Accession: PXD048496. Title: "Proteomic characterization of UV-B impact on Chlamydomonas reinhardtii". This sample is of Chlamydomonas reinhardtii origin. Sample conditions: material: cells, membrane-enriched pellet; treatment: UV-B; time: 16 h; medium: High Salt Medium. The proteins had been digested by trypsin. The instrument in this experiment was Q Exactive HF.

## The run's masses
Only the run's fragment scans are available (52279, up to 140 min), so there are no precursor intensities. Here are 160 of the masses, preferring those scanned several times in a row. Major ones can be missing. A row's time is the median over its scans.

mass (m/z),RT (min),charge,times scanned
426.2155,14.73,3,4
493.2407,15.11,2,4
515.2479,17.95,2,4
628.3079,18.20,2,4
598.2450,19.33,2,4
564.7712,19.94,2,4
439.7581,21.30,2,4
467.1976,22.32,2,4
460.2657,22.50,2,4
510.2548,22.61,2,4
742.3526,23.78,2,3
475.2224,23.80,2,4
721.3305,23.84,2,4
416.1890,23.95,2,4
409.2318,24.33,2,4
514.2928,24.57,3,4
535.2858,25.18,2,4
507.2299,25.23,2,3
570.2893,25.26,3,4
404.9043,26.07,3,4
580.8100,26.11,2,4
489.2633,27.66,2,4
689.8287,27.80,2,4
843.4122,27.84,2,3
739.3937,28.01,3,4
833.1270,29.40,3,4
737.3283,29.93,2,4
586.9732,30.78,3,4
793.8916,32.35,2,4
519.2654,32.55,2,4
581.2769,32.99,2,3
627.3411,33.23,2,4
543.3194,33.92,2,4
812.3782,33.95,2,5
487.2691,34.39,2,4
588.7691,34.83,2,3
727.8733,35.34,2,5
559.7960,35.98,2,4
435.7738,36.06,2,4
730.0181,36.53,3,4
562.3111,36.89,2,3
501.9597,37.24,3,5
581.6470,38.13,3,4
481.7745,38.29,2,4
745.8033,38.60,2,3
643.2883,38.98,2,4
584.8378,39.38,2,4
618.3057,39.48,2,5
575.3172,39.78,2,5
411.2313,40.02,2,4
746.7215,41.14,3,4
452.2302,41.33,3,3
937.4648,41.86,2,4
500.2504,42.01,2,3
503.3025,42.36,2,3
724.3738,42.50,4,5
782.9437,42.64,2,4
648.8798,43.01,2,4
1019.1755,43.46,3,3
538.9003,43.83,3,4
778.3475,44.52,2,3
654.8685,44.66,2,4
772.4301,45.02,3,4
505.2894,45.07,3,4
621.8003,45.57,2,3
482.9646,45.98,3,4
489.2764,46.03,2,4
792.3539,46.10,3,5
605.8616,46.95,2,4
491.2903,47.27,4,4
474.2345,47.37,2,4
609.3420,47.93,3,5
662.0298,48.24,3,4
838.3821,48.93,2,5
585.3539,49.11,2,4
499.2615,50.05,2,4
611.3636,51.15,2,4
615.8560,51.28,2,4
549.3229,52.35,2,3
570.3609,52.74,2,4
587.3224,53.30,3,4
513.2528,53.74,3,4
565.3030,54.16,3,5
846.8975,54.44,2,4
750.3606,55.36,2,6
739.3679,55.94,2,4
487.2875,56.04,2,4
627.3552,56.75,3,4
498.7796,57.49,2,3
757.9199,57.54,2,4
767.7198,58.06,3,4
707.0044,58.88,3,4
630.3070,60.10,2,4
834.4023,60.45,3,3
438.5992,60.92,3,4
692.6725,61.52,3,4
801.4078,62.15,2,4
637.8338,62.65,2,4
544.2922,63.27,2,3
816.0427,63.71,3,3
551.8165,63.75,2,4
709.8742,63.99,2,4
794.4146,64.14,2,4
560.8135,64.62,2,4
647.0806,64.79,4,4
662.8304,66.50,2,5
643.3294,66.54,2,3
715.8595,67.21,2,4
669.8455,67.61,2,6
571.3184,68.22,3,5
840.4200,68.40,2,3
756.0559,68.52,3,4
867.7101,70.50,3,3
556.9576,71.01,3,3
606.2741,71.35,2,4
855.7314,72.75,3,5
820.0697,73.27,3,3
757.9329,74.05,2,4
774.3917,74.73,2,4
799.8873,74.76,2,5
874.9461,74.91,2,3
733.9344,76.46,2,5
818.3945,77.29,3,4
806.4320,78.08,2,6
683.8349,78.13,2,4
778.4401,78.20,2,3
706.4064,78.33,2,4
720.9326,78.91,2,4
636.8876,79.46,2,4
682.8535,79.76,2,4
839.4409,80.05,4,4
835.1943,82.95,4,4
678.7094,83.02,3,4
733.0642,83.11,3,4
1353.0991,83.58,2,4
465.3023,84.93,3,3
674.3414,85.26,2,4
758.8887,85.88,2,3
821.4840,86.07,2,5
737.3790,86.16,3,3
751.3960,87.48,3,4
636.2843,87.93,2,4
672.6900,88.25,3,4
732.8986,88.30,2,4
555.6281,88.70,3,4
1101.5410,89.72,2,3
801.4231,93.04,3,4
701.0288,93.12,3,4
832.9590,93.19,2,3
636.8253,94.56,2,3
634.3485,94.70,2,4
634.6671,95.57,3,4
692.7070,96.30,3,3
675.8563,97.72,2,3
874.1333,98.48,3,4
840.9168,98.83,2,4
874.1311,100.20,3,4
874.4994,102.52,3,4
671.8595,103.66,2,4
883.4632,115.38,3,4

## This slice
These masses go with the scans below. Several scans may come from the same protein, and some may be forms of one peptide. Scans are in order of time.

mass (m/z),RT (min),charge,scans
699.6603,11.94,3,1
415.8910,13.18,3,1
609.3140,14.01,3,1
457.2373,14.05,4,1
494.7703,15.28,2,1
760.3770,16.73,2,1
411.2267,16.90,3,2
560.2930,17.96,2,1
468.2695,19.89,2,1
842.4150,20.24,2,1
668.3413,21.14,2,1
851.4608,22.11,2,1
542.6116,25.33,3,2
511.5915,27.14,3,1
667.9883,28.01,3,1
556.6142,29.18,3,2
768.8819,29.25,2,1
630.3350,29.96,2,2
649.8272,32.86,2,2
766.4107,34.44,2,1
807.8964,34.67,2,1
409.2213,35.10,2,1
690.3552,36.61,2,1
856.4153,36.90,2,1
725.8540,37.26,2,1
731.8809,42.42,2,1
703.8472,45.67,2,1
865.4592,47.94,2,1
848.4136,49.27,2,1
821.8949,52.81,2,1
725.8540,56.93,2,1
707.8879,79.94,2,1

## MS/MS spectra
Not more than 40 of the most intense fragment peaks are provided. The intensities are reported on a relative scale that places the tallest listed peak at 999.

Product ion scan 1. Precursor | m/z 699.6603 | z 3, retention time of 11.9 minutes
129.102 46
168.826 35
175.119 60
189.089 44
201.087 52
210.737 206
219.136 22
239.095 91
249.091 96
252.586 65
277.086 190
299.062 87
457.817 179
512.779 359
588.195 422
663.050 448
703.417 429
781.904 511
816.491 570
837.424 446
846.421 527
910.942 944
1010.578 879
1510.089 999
Matched peaks:
m/z 910.942: y17(2+)
m/z 1010.578: y10
m/z 816.491: y8
m/z 846.421: y16(2+)
m/z 781.904: y15(2+)
m/z 837.424: y16-18(2+)
m/z 703.417: y7
m/z 588.195: b5-18
m/z 277.086: b2
m/z 249.091: a2
m/z 175.119: y1
m/z 201.087: int(EA)
Sequence: M(ox)EEEASEQHGHITSVAVAR, probability 90%
From: Uncharacterized protein (CHLRE_08g364450v5, A8J3X9)

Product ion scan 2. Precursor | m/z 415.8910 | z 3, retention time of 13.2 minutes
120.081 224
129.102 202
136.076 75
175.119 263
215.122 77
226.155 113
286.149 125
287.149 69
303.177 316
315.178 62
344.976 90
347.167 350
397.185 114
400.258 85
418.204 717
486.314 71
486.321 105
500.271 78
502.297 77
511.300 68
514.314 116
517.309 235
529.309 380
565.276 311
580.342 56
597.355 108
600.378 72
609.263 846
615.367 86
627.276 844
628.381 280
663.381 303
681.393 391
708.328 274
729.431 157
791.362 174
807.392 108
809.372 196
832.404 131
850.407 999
Matched peaks:
m/z 850.407: y8
m/z 418.204: y4
m/z 681.393: b7
m/z 347.167: y3
m/z 565.276: y5
m/z 663.381: b7-18
m/z 175.119: y1
m/z 120.081: Imm-F
m/z 226.155: int(PK)
m/z 580.342: b6
Sequence: LGPKPSTFAGDR, probability 99%
From: peptidylprolyl isomerase (CHLRE_12g534700v5, A0A2K3D521)

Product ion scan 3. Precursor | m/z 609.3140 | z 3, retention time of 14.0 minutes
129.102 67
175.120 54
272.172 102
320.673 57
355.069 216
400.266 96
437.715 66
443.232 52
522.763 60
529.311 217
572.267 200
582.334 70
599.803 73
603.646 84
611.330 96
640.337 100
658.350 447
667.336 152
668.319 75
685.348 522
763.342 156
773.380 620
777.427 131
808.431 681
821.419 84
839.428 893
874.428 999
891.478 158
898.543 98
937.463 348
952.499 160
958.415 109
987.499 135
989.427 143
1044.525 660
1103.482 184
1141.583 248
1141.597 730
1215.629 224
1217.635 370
Matched peaks:
m/z 874.428: y7
m/z 839.428: b8
m/z 1044.525: y9
m/z 773.380: y6
m/z 685.348: b6
m/z 658.350: y5
m/z 1141.583: y10
m/z 529.311: y4
m/z 572.267: b5
m/z 952.499: b9
m/z 667.336: b6-18
m/z 987.499: y8
m/z 272.172: y2
m/z 640.337: y5-18
m/z 400.266: y3
m/z 821.419: b8-18
m/z 603.646: precursor-17(3+)
m/z 668.319: b6-17
m/z 437.715: y7(2+)
m/z 522.763: y9(2+)
m/z 320.673: y5-18(2+)
m/z 175.120: y1
m/z 443.232: b4
Sequence: KGEQELPGLTDEEKPR, probability 99%
From: 40S ribosomal protein S6 (CHLRE_09g400650v5, A8J1G8)

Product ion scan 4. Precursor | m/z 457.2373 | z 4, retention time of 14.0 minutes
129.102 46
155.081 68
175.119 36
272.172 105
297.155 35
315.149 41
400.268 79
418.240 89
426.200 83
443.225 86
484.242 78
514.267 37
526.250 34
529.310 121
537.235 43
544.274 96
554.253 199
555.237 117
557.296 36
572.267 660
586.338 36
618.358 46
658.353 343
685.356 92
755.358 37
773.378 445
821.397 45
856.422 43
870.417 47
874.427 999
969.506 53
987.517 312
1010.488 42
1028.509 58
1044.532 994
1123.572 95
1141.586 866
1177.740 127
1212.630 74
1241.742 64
The same neutral mass as scan 3, in a different charge state and at about the same time. The peaks in common include scan 3's y3, y4, y5, y6, y7, y8, y9 and y10.
Matched peaks:
m/z 874.427: y7
m/z 1044.532: y9
m/z 1141.586: y10
m/z 572.267: b5
m/z 773.378: y6
m/z 658.353: y5
m/z 987.517: y8
m/z 554.253: b5-18
m/z 529.310: y4
m/z 555.237: b5-17
m/z 272.172: y2
m/z 544.274: a5
m/z 1123.572: y10-18
m/z 685.356: b6
m/z 443.225: b4
m/z 426.200: b4-17
m/z 400.268: y3
m/z 484.242: int(EEKP)
m/z 155.081: int(PG)
m/z 969.506: y8-18
m/z 856.422: y7-18
m/z 175.119: y1
m/z 297.155: b3-18
Sequence: KGEQELPGLTDEEKPR, probability 99%
From: 40S ribosomal protein S6 (CHLRE_09g400650v5, A8J1G8)

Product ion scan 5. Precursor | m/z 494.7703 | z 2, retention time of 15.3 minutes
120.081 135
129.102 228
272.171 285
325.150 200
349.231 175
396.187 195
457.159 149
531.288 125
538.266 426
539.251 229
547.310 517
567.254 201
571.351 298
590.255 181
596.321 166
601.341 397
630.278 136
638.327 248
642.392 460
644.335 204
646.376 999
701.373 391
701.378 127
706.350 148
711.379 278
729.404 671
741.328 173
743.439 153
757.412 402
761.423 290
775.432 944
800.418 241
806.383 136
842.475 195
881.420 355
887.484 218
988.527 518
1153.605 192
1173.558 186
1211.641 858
Matched peaks:
m/z 646.376: y6
m/z 988.527: precursor
m/z 547.310: y5
m/z 129.102: y1-18
m/z 325.150: b4-18
m/z 842.475: y8-18
Sequence: GADVVAESIK, probability 60%
From: Mur ligase central domain-containing protein (CHLRE_12g519900v5, A0A2K3D404), if the peptide is right

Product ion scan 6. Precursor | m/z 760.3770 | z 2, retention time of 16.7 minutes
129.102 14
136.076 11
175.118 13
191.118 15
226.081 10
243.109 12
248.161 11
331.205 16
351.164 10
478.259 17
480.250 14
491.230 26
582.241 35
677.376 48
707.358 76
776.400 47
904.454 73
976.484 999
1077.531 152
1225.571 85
Matched peaks:
m/z 976.484: y9
m/z 1077.531: y10
m/z 677.376: y6
m/z 331.205: y3
m/z 175.118: y1
m/z 243.109: int(NQ)
Sequence: LSNQTPSDFQAGVR, probability 90%
From: SAM-dependent MTase RsmB/NOP-type domain-containing protein (CHLRE_50g761447v5, A0A2K3CMR1)

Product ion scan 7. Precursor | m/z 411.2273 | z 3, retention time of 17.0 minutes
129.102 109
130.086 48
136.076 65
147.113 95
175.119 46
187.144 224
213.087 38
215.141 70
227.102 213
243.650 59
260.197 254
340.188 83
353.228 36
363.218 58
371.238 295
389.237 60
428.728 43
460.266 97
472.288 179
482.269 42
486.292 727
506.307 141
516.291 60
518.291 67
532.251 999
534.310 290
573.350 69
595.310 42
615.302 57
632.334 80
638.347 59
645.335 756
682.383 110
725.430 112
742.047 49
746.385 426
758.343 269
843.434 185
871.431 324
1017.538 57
Matched peaks:
m/z 532.251: int(RYPD)
m/z 486.292: y4
m/z 746.385: b6
m/z 371.238: b3
m/z 534.310: b4
m/z 260.197: y2
m/z 187.144: a2
m/z 227.102: int(PE)
m/z 843.434: b7
m/z 506.307: a4
m/z 129.102: y1-18
m/z 147.113: y1
m/z 340.188: int(PEI)
m/z 215.141: b2
m/z 136.076: Imm-Y
m/z 389.237: y3
m/z 516.291: b4-18
m/z 243.650: y4(2+)
m/z 1017.538: y8
m/z 130.086: y1-17
m/z 213.087: int(PD)
m/z 353.228: b3-18
Sequence: TIRYPDPEIK, probability 99%
From: 40S ribosomal protein S4 (CHLRE_06g308250v5, A8IMP6)

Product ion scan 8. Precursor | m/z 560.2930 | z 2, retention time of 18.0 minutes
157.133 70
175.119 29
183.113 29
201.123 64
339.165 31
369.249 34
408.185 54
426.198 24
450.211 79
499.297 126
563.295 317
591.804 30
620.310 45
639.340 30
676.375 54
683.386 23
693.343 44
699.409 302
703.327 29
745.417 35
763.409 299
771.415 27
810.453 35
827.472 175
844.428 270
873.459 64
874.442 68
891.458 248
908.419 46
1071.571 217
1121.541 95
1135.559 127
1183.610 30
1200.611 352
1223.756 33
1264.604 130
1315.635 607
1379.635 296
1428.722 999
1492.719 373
Matched peaks:
m/z 563.295: y4
m/z 699.409: y6-64
m/z 763.409: y6
m/z 891.458: y7
m/z 827.472: y7-64
m/z 499.297: y4-64
m/z 450.211: y3
m/z 874.442: y7-17
m/z 201.123: a2
m/z 873.459: y7-18
m/z 676.375: y5
m/z 339.165: b3-18
m/z 175.119: y1
m/z 426.198: b4-18
Sequence: EVQSILM(ox)QR, probability 99%
From: 40S ribosomal protein S4 (CHLRE_06g308250v5, A8IMP6)

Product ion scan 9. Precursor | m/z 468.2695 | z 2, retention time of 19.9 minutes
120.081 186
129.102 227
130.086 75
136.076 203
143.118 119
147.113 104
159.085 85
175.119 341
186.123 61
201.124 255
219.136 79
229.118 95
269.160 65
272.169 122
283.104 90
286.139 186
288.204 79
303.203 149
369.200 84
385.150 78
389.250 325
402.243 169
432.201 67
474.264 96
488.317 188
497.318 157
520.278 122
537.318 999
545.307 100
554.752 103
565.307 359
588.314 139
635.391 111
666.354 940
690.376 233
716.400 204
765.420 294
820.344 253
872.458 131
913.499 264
Matched peaks:
m/z 666.354: y6
m/z 565.307: y5
m/z 175.119: y1
m/z 765.420: y7
m/z 690.376: b7
m/z 136.076: Imm-Y
m/z 402.243: y4
m/z 143.118: a2
Sequence: GLVTYVGAR, probability 99%
From: Peptidase S49 domain-containing protein (CHLRE_06g267700v5, A0A2K3DN59)

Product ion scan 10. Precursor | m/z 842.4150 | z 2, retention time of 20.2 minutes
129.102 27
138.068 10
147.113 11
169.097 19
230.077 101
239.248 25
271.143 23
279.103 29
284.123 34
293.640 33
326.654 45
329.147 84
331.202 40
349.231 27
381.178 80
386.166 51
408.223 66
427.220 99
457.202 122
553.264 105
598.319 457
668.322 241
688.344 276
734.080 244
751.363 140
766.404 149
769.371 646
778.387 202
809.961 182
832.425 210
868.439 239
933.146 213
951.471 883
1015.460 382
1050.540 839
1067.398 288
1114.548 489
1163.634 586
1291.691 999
Matched peaks:
m/z 1291.691: y14-64
m/z 951.471: y10-64
m/z 1050.540: y11-64
m/z 769.371: y8
m/z 1163.634: y12-64
m/z 1114.548: y11
m/z 1015.460: y10
m/z 668.322: y7
m/z 868.439: y9
m/z 751.363: y8-18
m/z 457.202: b5
m/z 553.264: b6-17
m/z 230.077: b2
m/z 329.147: b3
m/z 386.166: b4
Sequence: NDVGALVM(ox)VTGGHNAGR, probability 99%
From: 40S ribosomal protein S4 (CHLRE_06g308250v5, A8IMP6)

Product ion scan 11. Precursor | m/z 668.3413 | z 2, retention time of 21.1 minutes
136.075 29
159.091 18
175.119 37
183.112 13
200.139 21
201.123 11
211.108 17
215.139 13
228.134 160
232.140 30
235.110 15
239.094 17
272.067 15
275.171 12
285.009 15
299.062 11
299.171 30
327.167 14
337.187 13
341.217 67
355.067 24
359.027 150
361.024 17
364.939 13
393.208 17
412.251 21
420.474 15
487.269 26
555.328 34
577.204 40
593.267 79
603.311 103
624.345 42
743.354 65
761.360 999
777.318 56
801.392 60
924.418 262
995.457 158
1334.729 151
Matched peaks:
m/z 761.360: y7
m/z 924.418: y8
m/z 228.134: b2
m/z 995.457: y9
m/z 593.267: y5
m/z 341.217: b3
m/z 743.354: y7-18
m/z 299.171: int(NIA)
m/z 136.075: Imm-Y
m/z 412.251: b4
m/z 200.139: a2
m/z 211.108: b2-17
m/z 327.167: int(PATG)
m/z 275.171: y2
Sequence: LNIAYPATGC(cam)QK, probability 99%
From: 40S ribosomal protein S6 (CHLRE_09g400650v5, A8J1G8)

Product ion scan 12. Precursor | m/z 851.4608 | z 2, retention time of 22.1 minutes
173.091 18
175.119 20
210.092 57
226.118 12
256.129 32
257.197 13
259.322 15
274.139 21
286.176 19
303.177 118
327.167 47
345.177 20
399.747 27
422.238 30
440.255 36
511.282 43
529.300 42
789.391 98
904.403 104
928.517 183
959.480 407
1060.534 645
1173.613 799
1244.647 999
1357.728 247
Matched peaks:
m/z 1244.647: y11
m/z 1173.613: y10
m/z 1060.534: y9
m/z 959.480: y8
m/z 1357.728: y12
m/z 303.177: y2
m/z 789.391: y6
m/z 327.167: b4-18
m/z 511.282: b6-18
m/z 529.300: b6
m/z 440.255: b5-18
m/z 256.129: b3-18
m/z 274.139: b3
m/z 345.177: b4
m/z 175.119: y1
m/z 286.176: int(TAL)
m/z 173.091: b2
Sequence: TATALALTAVKNEDQR, probability 99%
From: 60S ribosomal protein L7a (CHLRE_12g529651v5, A0A2K3D4Q4)

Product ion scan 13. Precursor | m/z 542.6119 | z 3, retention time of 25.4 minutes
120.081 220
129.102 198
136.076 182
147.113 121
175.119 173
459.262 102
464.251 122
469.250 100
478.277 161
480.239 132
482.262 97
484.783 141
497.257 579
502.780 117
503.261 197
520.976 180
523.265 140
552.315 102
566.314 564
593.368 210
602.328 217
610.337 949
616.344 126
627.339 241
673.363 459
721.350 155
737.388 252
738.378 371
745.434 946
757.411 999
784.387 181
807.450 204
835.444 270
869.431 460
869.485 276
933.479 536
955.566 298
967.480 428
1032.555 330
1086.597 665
Matched peaks:
m/z 757.411: y6
m/z 610.337: y5
m/z 497.257: y4
m/z 738.378: b6
m/z 120.081: Imm-F
m/z 175.119: y1
m/z 721.350: b6-17
m/z 464.251: b4-18
m/z 482.262: b4
Sequence: (pyro)-QLKEQQMFIQGHR, probability 99%
From: Translocon Sec61/SecY plug domain-containing protein (CHLRE_03g171350v5, A8IEL6)

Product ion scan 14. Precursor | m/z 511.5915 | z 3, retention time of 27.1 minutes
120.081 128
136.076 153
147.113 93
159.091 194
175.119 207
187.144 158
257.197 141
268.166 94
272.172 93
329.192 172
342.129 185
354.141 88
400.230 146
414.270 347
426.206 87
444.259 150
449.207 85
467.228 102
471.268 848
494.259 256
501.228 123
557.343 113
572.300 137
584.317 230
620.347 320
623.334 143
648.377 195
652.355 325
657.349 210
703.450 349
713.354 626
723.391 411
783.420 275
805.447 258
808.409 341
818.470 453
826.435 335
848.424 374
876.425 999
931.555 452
Matched peaks:
m/z 876.425: b8
m/z 471.268: y5
m/z 713.354: b7
m/z 848.424: a8
m/z 584.317: b6
m/z 657.349: y6
m/z 175.119: y1
m/z 159.091: Imm-W
m/z 329.192: y3
m/z 136.076: Imm-Y
m/z 400.230: y4
Sequence: AAGRLDEYWAAPGR, probability 99%
From: Uncharacterized protein (CHLRE_03g164700v5, A0A2K3DWN5)

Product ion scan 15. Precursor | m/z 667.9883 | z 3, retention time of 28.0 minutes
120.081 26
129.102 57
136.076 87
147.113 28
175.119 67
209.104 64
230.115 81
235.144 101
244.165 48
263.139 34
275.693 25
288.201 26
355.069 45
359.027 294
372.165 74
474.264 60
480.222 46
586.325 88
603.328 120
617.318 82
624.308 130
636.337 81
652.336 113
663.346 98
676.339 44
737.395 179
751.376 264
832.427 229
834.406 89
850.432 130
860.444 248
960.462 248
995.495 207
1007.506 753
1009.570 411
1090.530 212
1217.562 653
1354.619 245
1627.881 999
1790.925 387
Matched peaks:
m/z 1217.562: y11
m/z 960.462: y8
m/z 1354.619: y12
m/z 235.144: a2
m/z 136.076: Imm-Y
m/z 617.318: y5
m/z 175.119: y1
m/z 263.139: b2
m/z 288.201: y2
Sequence: YVASVQHGAEDEVAEELR, probability 90%
From: K Homology domain-containing protein (CHLRE_02g110500v5, A0A2K3E2Z8)

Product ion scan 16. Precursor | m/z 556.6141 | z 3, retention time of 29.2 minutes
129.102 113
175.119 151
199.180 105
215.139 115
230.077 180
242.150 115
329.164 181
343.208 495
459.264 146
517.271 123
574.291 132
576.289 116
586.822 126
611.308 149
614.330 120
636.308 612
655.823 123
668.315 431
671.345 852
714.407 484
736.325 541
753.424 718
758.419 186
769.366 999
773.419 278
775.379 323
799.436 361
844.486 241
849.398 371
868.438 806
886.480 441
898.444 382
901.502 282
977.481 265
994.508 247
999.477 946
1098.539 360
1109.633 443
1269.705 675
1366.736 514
Compared with scan 10, this peptide measures about 15.99 Da lighter. The peaks in common include scan 10's b2, y7, y8 and y9. Moved by the same mass: that scan's y10 to 999.477, y11 to 1098.539.
Matched peaks:
m/z 769.366: y8
m/z 999.477: y10
m/z 868.438: y9
m/z 668.315: y7
m/z 1098.539: y11
m/z 230.077: b2
m/z 175.119: y1
m/z 611.308: y6
m/z 242.150: int(GAL)
Sequence: NDVGALVMVTGGHNAGR, probability 99%
From: 40S ribosomal protein S4 (CHLRE_06g308250v5, A8IMP6)

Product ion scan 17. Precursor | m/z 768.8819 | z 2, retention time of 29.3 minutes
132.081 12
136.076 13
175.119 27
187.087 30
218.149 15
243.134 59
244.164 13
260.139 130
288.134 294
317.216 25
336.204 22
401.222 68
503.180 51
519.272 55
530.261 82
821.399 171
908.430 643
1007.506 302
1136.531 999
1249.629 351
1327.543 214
Matched peaks:
m/z 1136.531: y12
m/z 908.430: y10
m/z 1249.629: y13
m/z 1007.506: y11
m/z 288.134: b2
m/z 821.399: y9
m/z 260.139: a2
m/z 530.261: b4
m/z 401.222: b3
m/z 243.134: int(IE)
m/z 519.272: y5
m/z 317.216: y3
m/z 218.149: y2
Sequence: TWIEVSGSSASDVAK, probability 99%
From: Translocon Sec61/SecY plug domain-containing protein (CHLRE_03g171350v5, A8IEL6)

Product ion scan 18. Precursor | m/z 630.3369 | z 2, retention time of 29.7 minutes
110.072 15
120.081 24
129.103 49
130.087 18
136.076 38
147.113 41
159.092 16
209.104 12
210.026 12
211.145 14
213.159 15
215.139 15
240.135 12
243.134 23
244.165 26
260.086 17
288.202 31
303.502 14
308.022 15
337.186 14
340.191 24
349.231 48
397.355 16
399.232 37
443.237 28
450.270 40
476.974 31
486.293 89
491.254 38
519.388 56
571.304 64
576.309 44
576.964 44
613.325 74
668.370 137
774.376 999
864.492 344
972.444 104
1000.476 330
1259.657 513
Relative to scan 7, the neutral mass is about 28.00 Da heavier. The peaks in common include that scan's y1 and y4. Shifted by that mass: scan 7's b2 to 243.134, b3 to 399.232, b6 to 774.376.
Matched peaks:
m/z 774.376: b6
m/z 1259.657: precursor
m/z 1000.476: b8
m/z 486.293: y4
m/z 129.103: y1-18
m/z 147.113: y1
m/z 136.076: Imm-Y
m/z 399.232: b3
m/z 243.134: b2
m/z 130.087: y1-17
m/z 215.139: a2
Sequence: (fo)-TIRYPDPEIK, probability 70%; alternatively T(fo)IRYPDPEIK, probability 5%
Too few site-determining ions to place the modification firmly.
From: 40S ribosomal protein S4 (CHLRE_06g308250v5, A8IMP6), if the peptide is right

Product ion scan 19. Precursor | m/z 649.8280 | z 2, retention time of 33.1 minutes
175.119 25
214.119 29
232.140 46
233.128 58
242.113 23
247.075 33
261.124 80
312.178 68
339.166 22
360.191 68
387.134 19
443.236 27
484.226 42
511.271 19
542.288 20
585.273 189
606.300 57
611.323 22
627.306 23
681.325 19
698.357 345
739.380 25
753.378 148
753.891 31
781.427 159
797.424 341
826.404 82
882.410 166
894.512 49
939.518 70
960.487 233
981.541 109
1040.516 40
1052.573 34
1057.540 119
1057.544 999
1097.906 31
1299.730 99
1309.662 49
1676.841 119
Matched peaks:
m/z 1057.544: y9
m/z 698.357: y6
m/z 797.424: y7
m/z 960.487: y8
m/z 585.273: y5
m/z 261.124: int(PY)
m/z 360.191: int(VPY)
m/z 233.128: int(PY-28)
m/z 232.140: y2
m/z 484.226: y4
m/z 1040.516: y9-17
m/z 214.119: a3
m/z 175.119: y1
m/z 242.113: b3
m/z 339.166: b4
m/z 681.325: y6-17
Sequence: (fo)-GGVPYVITHDGR, probability 75%
From: 40S ribosomal protein S4 (CHLRE_06g308250v5, A8IMP6), if the peptide is right

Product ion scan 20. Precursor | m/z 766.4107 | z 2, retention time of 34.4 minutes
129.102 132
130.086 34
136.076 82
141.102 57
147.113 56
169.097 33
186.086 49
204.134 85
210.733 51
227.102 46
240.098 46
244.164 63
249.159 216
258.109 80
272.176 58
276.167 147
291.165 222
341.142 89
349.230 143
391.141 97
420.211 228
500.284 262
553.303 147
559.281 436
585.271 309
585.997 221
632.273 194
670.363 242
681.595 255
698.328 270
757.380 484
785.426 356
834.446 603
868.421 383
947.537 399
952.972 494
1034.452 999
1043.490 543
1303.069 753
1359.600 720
Matched peaks:
m/z 834.446: y8
m/z 947.537: y9
m/z 585.271: b5
m/z 420.211: y4
m/z 291.165: y3
m/z 129.102: y1-18
m/z 204.134: y2
m/z 136.076: Imm-Y
m/z 147.113: y1
m/z 130.086: y1-17
Sequence: YGLNHITTLVESGK, probability 90%
From: 60S ribosomal protein L7a (CHLRE_12g529651v5, A0A2K3D4Q4)

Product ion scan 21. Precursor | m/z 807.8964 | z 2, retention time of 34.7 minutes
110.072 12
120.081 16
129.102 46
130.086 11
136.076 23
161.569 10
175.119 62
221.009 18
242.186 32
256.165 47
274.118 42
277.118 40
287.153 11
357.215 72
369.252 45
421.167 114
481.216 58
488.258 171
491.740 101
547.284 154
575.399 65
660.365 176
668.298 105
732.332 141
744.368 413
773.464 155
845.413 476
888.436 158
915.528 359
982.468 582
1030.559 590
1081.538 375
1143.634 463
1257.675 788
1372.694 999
Matched peaks:
m/z 982.468: y9
m/z 845.413: y8
m/z 1081.538: y10
m/z 488.258: y5
m/z 732.332: y7
m/z 491.740: y9(2+)
m/z 175.119: y1
m/z 274.118: b3-18
m/z 120.081: Imm-F
m/z 110.072: Imm-H
Sequence: GSFEIVHIEDAAGNR, probability 99%
From: 40S ribosomal protein S4 (CHLRE_06g308250v5, A8IMP6)
Looks chimeric with: KLDNLDAAILPSSTR [z=2] - b2 242.186, b3 357.215, y5 547.284, y6 660.365, y9 915.528, y10 1030.559, y11 1143.634, y12 1257.675

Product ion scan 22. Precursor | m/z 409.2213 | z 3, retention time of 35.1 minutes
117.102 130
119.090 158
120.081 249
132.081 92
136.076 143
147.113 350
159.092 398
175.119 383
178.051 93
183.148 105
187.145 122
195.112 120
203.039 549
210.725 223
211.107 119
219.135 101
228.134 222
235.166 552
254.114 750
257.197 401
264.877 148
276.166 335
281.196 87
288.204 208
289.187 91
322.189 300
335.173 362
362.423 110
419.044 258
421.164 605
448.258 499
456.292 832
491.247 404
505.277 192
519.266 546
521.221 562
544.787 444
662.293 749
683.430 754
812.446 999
Matched peaks:
m/z 812.446: y8
m/z 448.258: y4
m/z 491.247: y9-17(2+)
m/z 159.092: Imm-W
m/z 335.173: y3
m/z 147.113: y1
m/z 228.134: b2
m/z 211.107: b2-17
Sequence: VQWGGHILGMK, probability 80%
From: 60S ribosomal protein L7a (CHLRE_12g529651v5, A0A2K3D4Q4), if the peptide is right

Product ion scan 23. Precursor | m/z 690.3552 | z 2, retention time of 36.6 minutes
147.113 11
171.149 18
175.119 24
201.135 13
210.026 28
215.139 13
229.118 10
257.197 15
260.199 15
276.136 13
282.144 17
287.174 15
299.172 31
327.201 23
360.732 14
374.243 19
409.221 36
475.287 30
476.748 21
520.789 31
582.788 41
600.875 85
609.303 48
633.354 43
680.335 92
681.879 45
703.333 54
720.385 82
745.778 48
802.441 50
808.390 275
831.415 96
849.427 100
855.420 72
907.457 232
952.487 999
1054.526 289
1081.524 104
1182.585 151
Matched peaks:
m/z 952.487: y8
m/z 1081.524: y9
m/z 409.221: y3
m/z 299.172: b3
m/z 175.119: y1
m/z 476.748: y8(2+)
m/z 282.144: b3-17
Sequence: LGQEPAFEVYAR, probability 50%
From: glycerol-3-phosphate dehydrogenase (CHLRE_13g577450v5, A0A2K3D061), if the peptide is right
Looks chimeric with: VVQFVQAAEYAR [z=2] - b3 327.201, y5 609.303, y6 680.335, y7 808.390, y8 907.457, y9 1054.526, y10 1182.585

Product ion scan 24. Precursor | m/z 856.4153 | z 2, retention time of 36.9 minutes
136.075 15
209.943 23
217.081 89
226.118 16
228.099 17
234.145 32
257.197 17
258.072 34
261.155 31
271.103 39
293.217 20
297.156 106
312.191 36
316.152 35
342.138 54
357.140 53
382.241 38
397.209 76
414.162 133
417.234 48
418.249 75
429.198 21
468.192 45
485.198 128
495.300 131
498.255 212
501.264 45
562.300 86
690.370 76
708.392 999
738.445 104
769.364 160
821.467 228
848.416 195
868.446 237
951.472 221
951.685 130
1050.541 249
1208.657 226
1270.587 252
Matched peaks:
m/z 1050.541: y11-64
m/z 868.446: y9
m/z 951.472: y10-64
m/z 769.364: y8
m/z 414.162: b4
m/z 485.198: b5
m/z 357.140: b3
m/z 258.072: b2
Sequence: (fo)-NDVGALVM(ox)VTGGHNAGR, probability 40%
From: 40S ribosomal protein S4 (CHLRE_06g308250v5, A8IMP6), if the peptide is right

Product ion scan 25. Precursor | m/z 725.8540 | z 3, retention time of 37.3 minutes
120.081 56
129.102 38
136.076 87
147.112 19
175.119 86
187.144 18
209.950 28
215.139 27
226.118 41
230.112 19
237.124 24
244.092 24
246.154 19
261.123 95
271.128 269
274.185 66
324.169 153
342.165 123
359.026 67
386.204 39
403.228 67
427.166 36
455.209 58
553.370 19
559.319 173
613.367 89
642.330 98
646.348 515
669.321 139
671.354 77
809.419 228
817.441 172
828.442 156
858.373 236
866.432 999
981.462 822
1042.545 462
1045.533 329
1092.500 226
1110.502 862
Matched peaks: -
Sequence: no confident match

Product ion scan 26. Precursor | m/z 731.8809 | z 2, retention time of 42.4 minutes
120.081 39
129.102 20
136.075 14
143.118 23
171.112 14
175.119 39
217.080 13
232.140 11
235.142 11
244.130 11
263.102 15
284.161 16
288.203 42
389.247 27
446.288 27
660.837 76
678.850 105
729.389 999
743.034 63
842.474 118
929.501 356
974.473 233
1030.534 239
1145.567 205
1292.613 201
Matched peaks:
m/z 729.389: y6
m/z 929.501: y8
m/z 1030.534: y9
m/z 1145.567: y10
m/z 842.474: y7
m/z 288.203: y2
m/z 175.119: y1
m/z 120.081: Imm-F
m/z 389.247: y3
m/z 143.118: a2
m/z 263.102: int(FD)
m/z 171.112: b2
m/z 217.080: int(DT)
Sequence: AVFDTSLPQDTIR, probability 99%
From: K Homology domain-containing protein (CHLRE_02g110500v5, A0A2K3E2Z8)

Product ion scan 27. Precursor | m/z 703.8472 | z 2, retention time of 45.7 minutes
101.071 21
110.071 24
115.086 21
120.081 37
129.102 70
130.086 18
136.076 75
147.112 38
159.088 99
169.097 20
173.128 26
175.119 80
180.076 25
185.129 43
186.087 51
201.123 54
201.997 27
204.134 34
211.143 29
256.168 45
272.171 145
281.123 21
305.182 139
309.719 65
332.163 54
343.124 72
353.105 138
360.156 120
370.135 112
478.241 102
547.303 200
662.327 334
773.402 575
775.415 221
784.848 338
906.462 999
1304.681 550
Matched peaks:
m/z 906.462: y8
m/z 662.327: y6
m/z 775.415: y7
m/z 547.303: y5
m/z 305.182: y3
m/z 360.156: int(MLD)
m/z 370.135: b4-18
m/z 129.102: y1-18
m/z 201.123: int(SI)
m/z 332.163: int(SIM)
m/z 186.087: b2
m/z 147.112: y1
m/z 204.134: y2
m/z 173.128: int(SI-28)
m/z 130.086: y1-17
Sequence: ANDSIMLDIETGK, probability 99%
From: 40S ribosomal protein S4 (CHLRE_06g308250v5, A8IMP6)

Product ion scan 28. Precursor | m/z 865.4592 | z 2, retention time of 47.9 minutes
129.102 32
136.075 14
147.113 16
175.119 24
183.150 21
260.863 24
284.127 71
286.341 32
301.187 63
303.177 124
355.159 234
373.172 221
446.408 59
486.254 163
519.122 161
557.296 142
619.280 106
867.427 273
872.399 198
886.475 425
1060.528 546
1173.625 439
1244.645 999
Matched peaks:
m/z 1244.645: y11
m/z 1060.528: y9
m/z 1173.625: y10
m/z 355.159: b4-18
m/z 373.172: b4
m/z 486.254: b5
m/z 557.296: b6
m/z 303.177: y2
m/z 284.127: b3-18
m/z 175.119: y1
Sequence: (fo)-TATALALTAVKNEDQR, probability 40%
From: 60S ribosomal protein L7a (CHLRE_12g529651v5, A0A2K3D4Q4), if the peptide is right

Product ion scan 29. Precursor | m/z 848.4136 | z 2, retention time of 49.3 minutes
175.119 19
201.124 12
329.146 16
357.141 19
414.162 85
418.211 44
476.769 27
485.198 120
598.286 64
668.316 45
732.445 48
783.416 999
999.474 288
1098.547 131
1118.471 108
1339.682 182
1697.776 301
Matched peaks:
m/z 999.474: y10
m/z 1339.682: y14
m/z 1098.547: y11
m/z 485.198: b5
m/z 414.162: b4
m/z 598.286: b6
m/z 668.316: y7
m/z 175.119: y1
m/z 357.141: b3
m/z 329.146: a3
Sequence: (fo)-NDVGALVMVTGGHNAGR, probability 40%
From: 40S ribosomal protein S4 (CHLRE_06g308250v5, A8IMP6), if the peptide is right

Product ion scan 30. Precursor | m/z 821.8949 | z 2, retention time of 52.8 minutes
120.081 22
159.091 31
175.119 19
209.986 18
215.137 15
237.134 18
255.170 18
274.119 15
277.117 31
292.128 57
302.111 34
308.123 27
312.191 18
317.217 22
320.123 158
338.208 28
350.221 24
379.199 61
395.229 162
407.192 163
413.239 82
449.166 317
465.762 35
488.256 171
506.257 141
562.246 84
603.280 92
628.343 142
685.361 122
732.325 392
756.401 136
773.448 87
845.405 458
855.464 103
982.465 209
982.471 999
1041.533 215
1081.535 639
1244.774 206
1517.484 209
Compared with scan 21, this peptide measures about 28.00 Da heavier. Shared peaks include that scan's y1, y5, y7, y8, y9 and y10.
Matched peaks:
m/z 982.471: y9
m/z 1081.535: y10
m/z 845.405: y8
m/z 732.325: y7
m/z 449.166: b4
m/z 488.256: y5
m/z 320.123: b3
m/z 603.280: y6
m/z 562.246: b5
m/z 292.128: a3
m/z 302.111: b3-18
m/z 277.117: int(FE)
m/z 350.221: int(IVH)
m/z 120.081: Imm-F
m/z 175.119: y1
m/z 237.134: int(VH)
Sequence: (fo)-GSFEIVHIEDAAGNR, probability 85%
From: 40S ribosomal protein S4 (CHLRE_06g308250v5, A8IMP6)

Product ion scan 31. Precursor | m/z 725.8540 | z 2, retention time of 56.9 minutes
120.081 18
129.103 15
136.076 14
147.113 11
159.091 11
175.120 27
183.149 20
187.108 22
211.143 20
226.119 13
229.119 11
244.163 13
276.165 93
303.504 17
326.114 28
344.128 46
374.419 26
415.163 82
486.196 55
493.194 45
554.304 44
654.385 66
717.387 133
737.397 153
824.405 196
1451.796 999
Matched peaks:
m/z 824.405: b8-18
m/z 737.397: y6
m/z 276.165: y2
m/z 415.163: b4
m/z 486.196: b5
m/z 344.128: b3
m/z 554.304: y10(2+)
m/z 326.114: b3-18
m/z 175.120: y1
m/z 120.081: Imm-F
Sequence: C(pyrocam)TVAALDKFADTR, probability 70%
From: Uncharacterized protein (CHLRE_16g655150v5, A0A2K3CT48), if the peptide is right

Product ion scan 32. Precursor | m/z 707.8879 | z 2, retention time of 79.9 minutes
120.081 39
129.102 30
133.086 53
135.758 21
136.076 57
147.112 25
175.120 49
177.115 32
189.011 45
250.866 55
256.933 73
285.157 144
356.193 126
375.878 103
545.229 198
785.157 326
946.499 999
Matched peaks:
m/z 946.499: y8
m/z 285.157: b3
m/z 356.193: b4
m/z 175.120: y1
m/z 120.081: Imm-F
Sequence: AVNAIPLDFLADR, probability 90%
From: Uncharacterized protein (CHLRE_14g618200v5, A0A2K3CXS3)

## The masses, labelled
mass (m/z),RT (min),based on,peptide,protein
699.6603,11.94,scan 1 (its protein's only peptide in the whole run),M(ox)EEEASEQHGHITSVAVAR,Uncharacterized protein (A8J3X9) (rests on one peptide)
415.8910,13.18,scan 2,LGPKPSTFAGDR,peptidylprolyl isomerase (A0A2K3D521)
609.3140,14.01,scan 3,KGEQELPGLTDEEKPR,40S ribosomal protein S6 (A8J1G8)
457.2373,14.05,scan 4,KGEQELPGLTDEEKPR,40S ribosomal protein S6 (A8J1G8)
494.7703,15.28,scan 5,GADVVAESIK (uncertain),"Mur ligase central domain-containing protein (A0A2K3D404), if the peptide is right"
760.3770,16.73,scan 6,LSNQTPSDFQAGVR,SAM-dependent MTase RsmB/NOP-type domain-containing protein (A0A2K3CMR1)
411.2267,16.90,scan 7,TIRYPDPEIK,40S ribosomal protein S4 (A8IMP6)
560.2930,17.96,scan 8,EVQSILM(ox)QR,40S ribosomal protein S4 (A8IMP6)
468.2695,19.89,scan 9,GLVTYVGAR,Peptidase S49 domain-containing protein (A0A2K3DN59)
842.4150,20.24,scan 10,NDVGALVM(ox)VTGGHNAGR,40S ribosomal protein S4 (A8IMP6)
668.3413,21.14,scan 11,LNIAYPATGC(cam)QK,40S ribosomal protein S6 (A8J1G8)
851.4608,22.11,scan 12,TATALALTAVKNEDQR,60S ribosomal protein L7a (A0A2K3D4Q4)
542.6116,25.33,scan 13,(pyro)-QLKEQQMFIQGHR,Translocon Sec61/SecY plug domain-containing protein (A8IEL6)
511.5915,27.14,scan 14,AAGRLDEYWAAPGR,Uncharacterized protein (A0A2K3DWN5)
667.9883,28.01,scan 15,YVASVQHGAEDEVAEELR,K Homology domain-containing protein (A0A2K3E2Z8)
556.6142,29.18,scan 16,NDVGALVMVTGGHNAGR,40S ribosomal protein S4 (A8IMP6)
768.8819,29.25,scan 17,TWIEVSGSSASDVAK,Translocon Sec61/SecY plug domain-containing protein (A8IEL6)
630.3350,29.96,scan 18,(fo)-TIRYPDPEIK (uncertain),"40S ribosomal protein S4 (A8IMP6), if the peptide is right"
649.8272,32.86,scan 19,(fo)-GGVPYVITHDGR (uncertain),"40S ribosomal protein S4 (A8IMP6), if the peptide is right"
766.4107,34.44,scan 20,YGLNHITTLVESGK,60S ribosomal protein L7a (A0A2K3D4Q4)
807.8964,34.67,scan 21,GSFEIVHIEDAAGNR,40S ribosomal protein S4 (A8IMP6)
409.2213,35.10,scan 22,VQWGGHILGMK (uncertain),"60S ribosomal protein L7a (A0A2K3D4Q4), if the peptide is right"
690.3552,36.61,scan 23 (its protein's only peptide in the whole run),LGQEPAFEVYAR (only a guess),"glycerol-3-phosphate dehydrogenase (A0A2K3D061), if the peptide is right (rests on one peptide)"
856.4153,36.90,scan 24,(fo)-NDVGALVM(ox)VTGGHNAGR (only a guess),"40S ribosomal protein S4 (A8IMP6), if the peptide is right"
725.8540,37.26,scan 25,unassigned,-
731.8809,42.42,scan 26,AVFDTSLPQDTIR,K Homology domain-containing protein (A0A2K3E2Z8)
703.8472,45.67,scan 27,ANDSIMLDIETGK,40S ribosomal protein S4 (A8IMP6)
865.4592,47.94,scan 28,(fo)-TATALALTAVKNEDQR (only a guess),"60S ribosomal protein L7a (A0A2K3D4Q4), if the peptide is right"
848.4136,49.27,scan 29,(fo)-NDVGALVMVTGGHNAGR (only a guess),"40S ribosomal protein S4 (A8IMP6), if the peptide is right"
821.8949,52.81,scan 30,(fo)-GSFEIVHIEDAAGNR,40S ribosomal protein S4 (A8IMP6)
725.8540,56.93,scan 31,C(pyrocam)TVAALDKFADTR (uncertain),"Uncharacterized protein (A0A2K3CT48), if the peptide is right"
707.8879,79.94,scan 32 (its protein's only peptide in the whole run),AVNAIPLDFLADR,Uncharacterized protein (A0A2K3CXS3) (rests on one peptide)

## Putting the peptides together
- Scans 3, 4 and 11: 2 peptides of 40S ribosomal protein S6 (CHLRE_09g400650v5, A8J1G8). These scans cover residues 3-14 and 118-133 of its 248 residues.
- Scans 7, 8, 10, 16, 21, 27 and 30: 5 peptides of 40S ribosomal protein S4 (CHLRE_06g308250v5, A8IMP6). These scans cover residues 60-68, 146-168, 175-191 and 203-217 of its 261 residues. Scans 18, 19, 24 and 29 may belong here too.
- Scans 12 and 20: 2 peptides of 60S ribosomal protein L7a (CHLRE_12g529651v5, A0A2K3D4Q4). These scans cover residues 67-80 and 127-142 of its 193 residues. Scans 22 and 28 may belong here too.
- Scans 13 and 17: 2 peptides of Translocon Sec61/SecY plug domain-containing protein (CHLRE_03g171350v5, A8IEL6). These scans cover residues 379-406 of its 476 residues.
- Scans 15 and 26: 2 peptides of K Homology domain-containing protein (CHLRE_02g110500v5, A0A2K3E2Z8). These scans cover residues 209-221 and 296-313 of its 466 residues.